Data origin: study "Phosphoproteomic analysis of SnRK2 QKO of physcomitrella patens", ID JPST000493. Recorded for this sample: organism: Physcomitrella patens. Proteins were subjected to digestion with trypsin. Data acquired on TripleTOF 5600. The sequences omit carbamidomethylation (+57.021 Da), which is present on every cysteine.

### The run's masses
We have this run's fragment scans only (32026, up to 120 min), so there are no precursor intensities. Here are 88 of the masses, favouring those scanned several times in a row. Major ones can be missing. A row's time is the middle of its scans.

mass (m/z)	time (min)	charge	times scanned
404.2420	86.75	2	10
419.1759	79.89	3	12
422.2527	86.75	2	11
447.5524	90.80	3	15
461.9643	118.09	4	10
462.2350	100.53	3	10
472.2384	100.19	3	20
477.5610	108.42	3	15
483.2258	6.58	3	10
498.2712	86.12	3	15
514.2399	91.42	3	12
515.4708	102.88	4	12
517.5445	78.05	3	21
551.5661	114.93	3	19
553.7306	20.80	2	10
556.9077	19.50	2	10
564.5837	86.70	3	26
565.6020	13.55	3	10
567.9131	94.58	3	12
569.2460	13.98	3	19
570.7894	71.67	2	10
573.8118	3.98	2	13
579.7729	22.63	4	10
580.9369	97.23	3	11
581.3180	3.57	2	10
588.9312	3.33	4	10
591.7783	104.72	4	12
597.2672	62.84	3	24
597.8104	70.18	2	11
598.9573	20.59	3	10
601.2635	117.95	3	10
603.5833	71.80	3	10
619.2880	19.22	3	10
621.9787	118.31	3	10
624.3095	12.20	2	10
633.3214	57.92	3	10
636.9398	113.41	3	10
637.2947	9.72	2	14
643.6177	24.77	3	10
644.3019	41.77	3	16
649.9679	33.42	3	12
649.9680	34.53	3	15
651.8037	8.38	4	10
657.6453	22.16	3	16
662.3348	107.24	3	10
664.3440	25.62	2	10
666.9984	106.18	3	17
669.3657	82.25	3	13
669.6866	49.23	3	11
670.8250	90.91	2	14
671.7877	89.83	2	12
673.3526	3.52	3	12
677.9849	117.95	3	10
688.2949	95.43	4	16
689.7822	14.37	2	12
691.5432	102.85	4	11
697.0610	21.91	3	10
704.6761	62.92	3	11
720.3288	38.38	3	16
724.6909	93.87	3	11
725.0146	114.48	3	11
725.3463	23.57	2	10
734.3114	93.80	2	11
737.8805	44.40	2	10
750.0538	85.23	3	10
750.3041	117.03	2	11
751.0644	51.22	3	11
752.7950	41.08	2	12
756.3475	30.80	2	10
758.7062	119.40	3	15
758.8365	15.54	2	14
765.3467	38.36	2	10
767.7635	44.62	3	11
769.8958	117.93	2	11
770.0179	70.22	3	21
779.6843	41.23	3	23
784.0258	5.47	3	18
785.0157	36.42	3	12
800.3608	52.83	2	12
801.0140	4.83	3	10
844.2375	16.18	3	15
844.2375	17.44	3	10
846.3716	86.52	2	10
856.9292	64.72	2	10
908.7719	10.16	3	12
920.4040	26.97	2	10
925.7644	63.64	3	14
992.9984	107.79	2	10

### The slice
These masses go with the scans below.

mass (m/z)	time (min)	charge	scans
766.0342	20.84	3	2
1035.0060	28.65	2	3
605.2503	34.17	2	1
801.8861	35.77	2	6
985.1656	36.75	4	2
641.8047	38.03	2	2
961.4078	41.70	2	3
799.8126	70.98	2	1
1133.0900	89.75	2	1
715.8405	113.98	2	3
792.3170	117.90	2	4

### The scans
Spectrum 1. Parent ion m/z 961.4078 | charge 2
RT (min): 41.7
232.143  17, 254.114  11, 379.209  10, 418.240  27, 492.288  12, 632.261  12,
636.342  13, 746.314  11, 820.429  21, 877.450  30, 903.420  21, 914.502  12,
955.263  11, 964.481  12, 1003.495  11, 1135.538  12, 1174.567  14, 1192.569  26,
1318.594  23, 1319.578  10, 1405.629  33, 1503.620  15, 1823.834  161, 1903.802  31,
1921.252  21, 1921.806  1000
Fragment matches: 232.143 -> y2 | 254.114 -> b3-H2O | 379.209 -> y3 | 492.288 -> y4 | 632.261 -> b7-H3PO4 | 636.342 -> y6 | 746.314 -> b9-H3PO4 | 820.429 -> y8 | 877.450 -> y9 | 964.481 -> y10 | 1003.495 -> y11-H2O | 1135.538 -> y13 | 1174.567 -> y14-H2O | 1192.569 -> y14 | 1318.594 -> y16-H3PO4 | 1405.629 -> y17-H3PO4 | 1503.620 -> y17 | 1921.806 -> precursor
Rank 1: PSSFSGS(+79.97)GGGGSGPSGSLFGR
Probability: 65%
Other possibilities: PSSFS(+79.97)GSGGGGSGPSGSLFGR (confidence 30%)

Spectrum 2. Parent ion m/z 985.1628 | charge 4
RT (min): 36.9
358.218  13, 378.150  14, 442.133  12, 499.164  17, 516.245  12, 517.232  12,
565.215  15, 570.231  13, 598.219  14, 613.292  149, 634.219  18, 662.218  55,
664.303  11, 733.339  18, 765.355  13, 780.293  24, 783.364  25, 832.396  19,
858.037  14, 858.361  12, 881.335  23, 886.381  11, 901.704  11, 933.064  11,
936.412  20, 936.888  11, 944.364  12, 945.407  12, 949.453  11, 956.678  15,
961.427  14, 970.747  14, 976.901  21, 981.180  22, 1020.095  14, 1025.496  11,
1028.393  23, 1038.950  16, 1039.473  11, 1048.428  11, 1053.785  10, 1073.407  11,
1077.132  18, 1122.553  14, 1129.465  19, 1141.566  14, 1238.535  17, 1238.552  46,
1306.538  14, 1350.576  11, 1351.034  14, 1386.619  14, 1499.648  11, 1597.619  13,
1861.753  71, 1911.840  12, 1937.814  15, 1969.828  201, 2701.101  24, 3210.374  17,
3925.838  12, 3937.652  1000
Fragment matches: 442.133 -> b3 | 499.164 -> b4 | 516.245 -> y4 | 565.215 -> b10++ | 613.292 -> y5 | 662.218 -> b5 | 780.293 -> y6 | 783.364 -> y7-H3PO4 | 881.335 -> y7 | 933.064 -> b25+++ | 944.364 -> b8 | 970.747 -> b26+++ | 1028.393 -> y8 | 1038.950 -> y17++ | 1238.552 -> y10 | 1350.576 -> b24++ | 1499.648 -> y13-H3PO4 | 1597.619 -> y13 | 1861.753 -> b17 | 3937.652 -> precursor
Rank 1: (+42.01)-M(+15.99)DHGYPANQGPTPAHNDIHTQDDEPLFTS(+79.97)PPEDR
Probability: 90%
Other possibilities: none found

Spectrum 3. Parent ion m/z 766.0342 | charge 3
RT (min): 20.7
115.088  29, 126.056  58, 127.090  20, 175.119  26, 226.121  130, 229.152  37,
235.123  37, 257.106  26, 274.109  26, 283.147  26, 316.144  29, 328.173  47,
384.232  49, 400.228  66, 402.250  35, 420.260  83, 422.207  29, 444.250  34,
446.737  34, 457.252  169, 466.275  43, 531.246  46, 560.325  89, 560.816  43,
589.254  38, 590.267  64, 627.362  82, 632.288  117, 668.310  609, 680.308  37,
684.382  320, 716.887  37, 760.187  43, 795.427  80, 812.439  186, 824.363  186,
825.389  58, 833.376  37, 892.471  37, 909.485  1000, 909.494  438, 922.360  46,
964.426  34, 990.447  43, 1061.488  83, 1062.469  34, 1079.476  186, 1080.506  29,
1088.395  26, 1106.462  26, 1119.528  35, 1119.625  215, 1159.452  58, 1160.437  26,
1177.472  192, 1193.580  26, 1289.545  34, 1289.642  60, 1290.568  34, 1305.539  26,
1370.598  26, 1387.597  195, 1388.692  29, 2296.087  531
Fragment matches: 175.119 -> y1 | 226.121 -> internal PQ | 400.228 -> y4 | 446.737 -> y10-NH3++ | 457.252 -> y5 | 560.325 -> y12++ | 627.362 -> y7 | 684.382 -> y8 | 812.439 -> y9 | 824.363 -> b8-H3PO4 | 892.471 -> y10-NH3 | 909.494 -> y10 | 922.360 -> b8 | 1061.488 -> b22++ | 1079.476 -> b11-H3PO4 | 1119.625 -> y12 | 1159.452 -> b11-H2O | 1160.437 -> b11-NH3 | 1177.472 -> b11 | 1289.642 -> b13-H3PO4 | 1370.598 -> b13-NH3 | 1387.597 -> b13 | 2296.087 -> precursor
Rank 1: FS(+79.97)PHTNSAPSAPLPQGGIGGPAR
Probability: 45%
Other possibilities: FSPHTNS(+79.97)APSAPLPQGGIGGPAR (confidence 35%); FSPHT(+79.97)NSAPSAPLPQGGIGGPAR (confidence 10%)

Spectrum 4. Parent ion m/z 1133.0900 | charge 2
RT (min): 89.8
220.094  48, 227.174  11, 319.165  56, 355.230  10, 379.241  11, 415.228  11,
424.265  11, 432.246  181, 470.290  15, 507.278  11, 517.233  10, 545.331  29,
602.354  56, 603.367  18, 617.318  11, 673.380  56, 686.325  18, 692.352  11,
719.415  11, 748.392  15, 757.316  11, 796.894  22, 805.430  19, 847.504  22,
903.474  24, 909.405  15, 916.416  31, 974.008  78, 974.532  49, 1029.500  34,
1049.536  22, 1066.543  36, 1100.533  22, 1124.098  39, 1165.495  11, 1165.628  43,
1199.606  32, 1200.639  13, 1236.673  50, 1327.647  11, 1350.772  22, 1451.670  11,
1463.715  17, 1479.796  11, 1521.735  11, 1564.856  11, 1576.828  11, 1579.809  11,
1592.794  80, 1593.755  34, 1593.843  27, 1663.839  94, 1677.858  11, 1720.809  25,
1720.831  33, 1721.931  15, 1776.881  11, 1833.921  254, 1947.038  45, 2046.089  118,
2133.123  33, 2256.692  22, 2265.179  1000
Fragment matches: 220.094 -> y2 | 227.174 -> internal II | 319.165 -> y3 | 355.230 -> internal AGII | 432.246 -> y4 | 545.331 -> y5 | 602.354 -> y6 | 673.380 -> y7 | 686.325 -> b7 | 796.894 -> b16++ | 916.416 -> b9 | 974.008 -> b20++ | 1029.500 -> b10 | 1049.536 -> y11-NH3 | 1066.543 -> y11 | 1100.533 -> b11 | 1124.098 -> precursor-H2O++ | 1165.628 -> y12 | 1199.606 -> b12 | 1236.673 -> y13 | 1521.735 -> b15 | 1592.794 -> b16 | 1663.839 -> b17 | 1677.858 -> y17-NH3 | 1720.831 -> b18 | 1833.921 -> b19 | 1947.038 -> b20 | 2046.089 -> b21 | 2133.123 -> b22
Rank 1: GVITAEDTELAVQHGAAGIIVSN
Probability: 99%
Other possibilities: none found

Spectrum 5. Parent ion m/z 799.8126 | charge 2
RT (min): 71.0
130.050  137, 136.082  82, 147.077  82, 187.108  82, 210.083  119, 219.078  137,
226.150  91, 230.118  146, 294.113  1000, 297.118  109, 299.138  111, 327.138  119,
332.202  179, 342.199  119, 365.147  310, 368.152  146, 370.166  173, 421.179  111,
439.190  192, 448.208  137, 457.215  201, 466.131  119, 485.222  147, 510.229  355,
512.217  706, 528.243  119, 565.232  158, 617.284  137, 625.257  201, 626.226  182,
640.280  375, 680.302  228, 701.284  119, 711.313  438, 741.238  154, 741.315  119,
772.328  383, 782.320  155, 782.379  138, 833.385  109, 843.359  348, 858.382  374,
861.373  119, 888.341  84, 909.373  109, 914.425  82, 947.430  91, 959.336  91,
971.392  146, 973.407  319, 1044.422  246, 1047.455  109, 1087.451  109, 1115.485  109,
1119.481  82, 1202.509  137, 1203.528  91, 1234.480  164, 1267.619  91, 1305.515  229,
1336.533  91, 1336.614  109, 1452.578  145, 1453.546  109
Fragment matches: 130.050 -> y1-NH3 | 147.077 -> y1 | 219.078 -> internal AM(+15.99) | 294.113 -> y2 | 299.138 -> b4-H3PO4 | 365.147 -> y3 | 466.131 -> b5-H2O | 512.217 -> y4 | 528.243 -> b7-H3PO4 | 626.226 -> b7 | 640.280 -> y5 | 711.313 -> y6 | 741.238 -> b8 | 858.382 -> y7 | 861.373 -> b10-H3PO4 | 959.336 -> b10 | 973.407 -> y8 | 1115.485 -> y10 | 1202.509 -> y11 | 1234.480 -> b12 | 1305.515 -> b13 | 1452.578 -> b14
Rank 1: ASS(+79.97)ASAADFAQFAM(+15.99)Q
Probability: 45%
Other possibilities: AS(+79.97)SASAADFAQFAM(+15.99)Q (confidence 35%); ASSAS(+79.97)AADFAQFAM(+15.99)Q (confidence 20%)

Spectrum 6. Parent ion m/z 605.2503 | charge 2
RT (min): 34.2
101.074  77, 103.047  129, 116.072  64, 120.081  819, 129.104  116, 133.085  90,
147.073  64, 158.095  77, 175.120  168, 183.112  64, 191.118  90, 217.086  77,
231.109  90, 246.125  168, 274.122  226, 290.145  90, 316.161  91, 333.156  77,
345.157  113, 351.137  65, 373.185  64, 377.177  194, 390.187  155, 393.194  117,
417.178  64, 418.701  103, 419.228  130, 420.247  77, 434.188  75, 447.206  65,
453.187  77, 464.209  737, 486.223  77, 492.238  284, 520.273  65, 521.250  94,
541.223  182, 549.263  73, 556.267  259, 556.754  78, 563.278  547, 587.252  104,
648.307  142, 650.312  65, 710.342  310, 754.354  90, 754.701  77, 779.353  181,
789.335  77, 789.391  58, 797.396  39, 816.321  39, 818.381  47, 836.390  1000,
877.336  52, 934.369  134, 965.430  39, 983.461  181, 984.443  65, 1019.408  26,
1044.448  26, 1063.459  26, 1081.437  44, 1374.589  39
Fragment matches: 120.081 -> imm. F | 158.095 -> y1-NH3 | 175.120 -> y1 | 290.145 -> y2 | 333.156 -> b4 | 377.177 -> y3 | 390.187 -> y7-H3PO4++ | 418.701 -> y8-H3PO4++ | 464.209 -> y4 | 492.238 -> y9-H3PO4++ | 541.223 -> y9++ | 556.267 -> precursor-H3PO4++ | 563.278 -> y5 | 648.307 -> b7-H3PO4 | 710.342 -> y6 | 779.353 -> y7-H3PO4 | 836.390 -> y8-H3PO4 | 877.336 -> y7 | 934.369 -> y8 | 983.461 -> y9-H3PO4 | 1081.437 -> y9
Rank 1: GAFGS(+79.97)FVSSDR
Probability: 99%
Other possibilities: none found

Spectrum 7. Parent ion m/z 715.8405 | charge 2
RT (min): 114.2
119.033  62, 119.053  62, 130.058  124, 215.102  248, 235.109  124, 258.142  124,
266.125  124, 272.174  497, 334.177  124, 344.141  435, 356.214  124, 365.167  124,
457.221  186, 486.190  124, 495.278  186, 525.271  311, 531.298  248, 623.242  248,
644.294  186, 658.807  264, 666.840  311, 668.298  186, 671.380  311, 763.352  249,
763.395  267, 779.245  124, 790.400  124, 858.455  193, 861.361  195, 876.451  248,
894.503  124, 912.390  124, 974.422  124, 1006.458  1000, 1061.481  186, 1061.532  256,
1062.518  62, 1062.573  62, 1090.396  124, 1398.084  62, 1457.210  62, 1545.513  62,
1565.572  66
Fragment matches: 215.102 -> b2 | 272.174 -> y2 | 344.141 -> b3 | 457.221 -> b4 | 495.278 -> y9-H3PO4++ | 525.271 -> y5-H3PO4 | 666.840 -> precursor-H3PO4++ | 763.395 -> y7-H3PO4 | 790.400 -> b7-H2O | 861.361 -> y7 | 1061.532 -> b10-H3PO4
Rank 1: DVEIITHPSS(+79.97)PR
Probability: 90%
Other possibilities: DVEIITHPS(+79.97)SPR (confidence 5%)

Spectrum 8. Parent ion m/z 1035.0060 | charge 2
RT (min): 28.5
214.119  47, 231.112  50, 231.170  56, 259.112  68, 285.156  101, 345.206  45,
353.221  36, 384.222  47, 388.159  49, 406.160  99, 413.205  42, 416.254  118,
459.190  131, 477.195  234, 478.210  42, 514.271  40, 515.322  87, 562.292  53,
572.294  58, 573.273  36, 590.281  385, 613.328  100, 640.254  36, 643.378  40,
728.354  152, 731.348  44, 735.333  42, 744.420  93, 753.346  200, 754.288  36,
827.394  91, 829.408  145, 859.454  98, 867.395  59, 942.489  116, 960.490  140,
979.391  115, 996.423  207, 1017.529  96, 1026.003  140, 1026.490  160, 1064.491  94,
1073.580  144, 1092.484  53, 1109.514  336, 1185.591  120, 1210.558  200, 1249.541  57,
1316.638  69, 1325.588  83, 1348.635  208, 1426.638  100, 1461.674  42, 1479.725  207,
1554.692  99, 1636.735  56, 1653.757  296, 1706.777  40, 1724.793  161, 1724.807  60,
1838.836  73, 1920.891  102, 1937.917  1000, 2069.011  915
Fragment matches: 214.119 -> internal NV | 231.170 -> y2 | 259.112 -> b2-H2O | 285.156 -> internal VAN | 345.206 -> y3 | 384.222 -> internal VANV | 406.160 -> b3 | 416.254 -> y4 | 459.190 -> b4-H2O | 477.195 -> b4 | 515.322 -> y5 | 590.281 -> b5 | 643.378 -> y6 | 735.333 -> b6-H2O | 744.420 -> y7 | 753.346 -> b6 | 859.454 -> y8 | 867.395 -> b7 | 942.489 -> y9-H2O | 960.490 -> y9 | 979.391 -> b8-NH3 | 996.423 -> b8 | 1026.003 -> precursor-H2O++ | 1026.490 -> precursor-NH3++ | 1073.580 -> y10 | 1092.484 -> b9-NH3 | 1109.514 -> b9 | 1185.591 -> y11-NH3 | 1210.558 -> b10 | 1325.588 -> b11 | 1426.638 -> b12 | 1479.725 -> y13 | 1554.692 -> b13 | 1636.735 -> b14-NH3 | 1653.757 -> b14 | 1706.777 -> b15-H2O | 1724.807 -> b15 | 1838.836 -> b16 | 1920.891 -> b17-NH3 | 1937.917 -> b17 | 2069.011 -> precursor
Rank 1: EFEAIYNELTDTQVANVI
Probability: 99%
Other possibilities: none found

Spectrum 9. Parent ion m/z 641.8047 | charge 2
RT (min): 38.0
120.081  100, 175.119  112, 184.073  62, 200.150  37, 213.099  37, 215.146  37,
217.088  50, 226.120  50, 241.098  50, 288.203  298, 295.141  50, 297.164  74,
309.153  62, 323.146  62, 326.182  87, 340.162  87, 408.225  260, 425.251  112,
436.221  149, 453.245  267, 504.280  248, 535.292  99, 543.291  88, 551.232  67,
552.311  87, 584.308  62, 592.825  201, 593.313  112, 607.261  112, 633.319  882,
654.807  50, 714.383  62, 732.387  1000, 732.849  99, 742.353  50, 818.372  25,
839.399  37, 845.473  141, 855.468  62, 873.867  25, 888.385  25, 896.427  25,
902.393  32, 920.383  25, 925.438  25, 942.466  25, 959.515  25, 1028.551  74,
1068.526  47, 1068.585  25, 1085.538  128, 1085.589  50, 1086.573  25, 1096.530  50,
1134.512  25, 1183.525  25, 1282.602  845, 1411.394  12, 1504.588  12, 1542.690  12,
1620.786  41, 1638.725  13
Fragment matches: 175.119 -> y1 | 226.120 -> b3-H3PO4 | 288.203 -> y2 | 340.162 -> b4-H3PO4 | 453.245 -> b5-H3PO4 | 504.280 -> y4 | 552.311 -> b6-H3PO4 | 633.319 -> y5 | 714.383 -> y6-H2O | 732.387 -> y6 | 845.473 -> y7 | 959.515 -> y8 | 1183.525 -> y10 | 1282.602 -> precursor
Rank 1: VGS(+79.97)NLVESEIR
Probability: 99%
Other possibilities: none found

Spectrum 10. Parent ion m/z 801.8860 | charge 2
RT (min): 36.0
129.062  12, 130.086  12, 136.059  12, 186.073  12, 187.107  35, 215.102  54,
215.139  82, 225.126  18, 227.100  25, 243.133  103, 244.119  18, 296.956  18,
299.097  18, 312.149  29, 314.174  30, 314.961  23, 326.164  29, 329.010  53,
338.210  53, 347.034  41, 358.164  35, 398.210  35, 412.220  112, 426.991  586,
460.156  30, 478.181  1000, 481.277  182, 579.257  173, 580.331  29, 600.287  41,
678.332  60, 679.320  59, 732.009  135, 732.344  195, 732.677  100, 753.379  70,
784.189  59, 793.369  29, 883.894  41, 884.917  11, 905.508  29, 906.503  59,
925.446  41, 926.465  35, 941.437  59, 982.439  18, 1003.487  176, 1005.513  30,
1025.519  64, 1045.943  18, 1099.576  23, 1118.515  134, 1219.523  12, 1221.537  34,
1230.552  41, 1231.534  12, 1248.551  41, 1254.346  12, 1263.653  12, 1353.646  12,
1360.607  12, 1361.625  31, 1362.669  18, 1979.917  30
Fragment matches: 130.086 -> y1-NH3 | 215.139 -> a2 | 225.126 -> b2-H2O | 243.133 -> b2 | 338.210 -> b3-H2O | 358.164 -> internal LED | 481.277 -> y5-H3PO4 | 579.257 -> y5 | 600.287 -> b5 | 678.332 -> y6 | 679.320 -> b6-H2O | 793.369 -> precursor-NH3++ | 905.508 -> y9-H3PO4 | 925.446 -> b8 | 1003.487 -> y9 | 1118.515 -> y10 | 1230.552 -> y11-NH3
Rank 1: EILEDPEVVPS(+79.97)PAK
Probability: 90%
Other possibilities: none found

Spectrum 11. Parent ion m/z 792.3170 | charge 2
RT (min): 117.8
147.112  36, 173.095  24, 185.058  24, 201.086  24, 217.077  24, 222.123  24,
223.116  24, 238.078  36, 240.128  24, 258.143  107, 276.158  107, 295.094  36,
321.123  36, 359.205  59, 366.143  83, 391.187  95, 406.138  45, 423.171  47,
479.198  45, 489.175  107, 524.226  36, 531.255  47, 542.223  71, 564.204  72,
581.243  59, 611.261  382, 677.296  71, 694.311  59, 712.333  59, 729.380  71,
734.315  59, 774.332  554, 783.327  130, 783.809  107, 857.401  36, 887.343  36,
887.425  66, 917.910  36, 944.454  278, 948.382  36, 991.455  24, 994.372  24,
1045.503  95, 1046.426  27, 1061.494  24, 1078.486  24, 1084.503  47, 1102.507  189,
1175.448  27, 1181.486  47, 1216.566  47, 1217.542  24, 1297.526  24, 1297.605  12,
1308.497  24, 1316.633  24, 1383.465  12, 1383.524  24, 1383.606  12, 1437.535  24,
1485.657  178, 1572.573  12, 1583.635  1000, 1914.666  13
Fragment matches: 147.112 -> y1 | 173.095 -> a2 | 201.086 -> b2 | 258.143 -> y2-H2O | 276.158 -> y2 | 391.187 -> y3 | 542.223 -> b6-H3PO4 | 611.261 -> y5 | 712.333 -> b8-H3PO4 | 774.332 -> y6 | 783.327 -> precursor-H2O++ | 783.809 -> precursor-NH3++ | 887.425 -> y7 | 944.454 -> y8 | 1045.503 -> y9 | 1084.503 -> y10-H2O | 1102.507 -> y10 | 1175.448 -> b11-H2O | 1216.566 -> y11 | 1308.497 -> b12 | 1383.524 -> y12 | 1437.535 -> b13 | 1583.635 -> precursor
Rank 1: EAS(+79.97)NGTGLYGYDEK
Probability: 99%
Other possibilities: none found

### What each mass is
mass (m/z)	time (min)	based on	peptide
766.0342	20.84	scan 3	FS(+79.97)PHTNSAPSAPLPQGGIGGPAR (site uncertain)
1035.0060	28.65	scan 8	EFEAIYNELTDTQVANVI
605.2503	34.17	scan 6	GAFGS(+79.97)FVSSDR
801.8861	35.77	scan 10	EILEDPEVVPS(+79.97)PAK
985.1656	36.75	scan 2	(+42.01)-M(+15.99)DHGYPANQGPTPAHNDIHTQDDEPLFTS(+79.97)PPEDR
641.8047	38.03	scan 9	VGS(+79.97)NLVESEIR
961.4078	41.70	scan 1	PSSFSGS(+79.97)GGGGSGPSGSLFGR (site uncertain)
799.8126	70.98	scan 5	ASS(+79.97)ASAADFAQFAM(+15.99)Q (site uncertain)
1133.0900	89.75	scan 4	GVITAEDTELAVQHGAAGIIVSN
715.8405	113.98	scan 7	DVEIITHPSS(+79.97)PR (site uncertain)
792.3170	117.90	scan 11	EAS(+79.97)NGTGLYGYDEK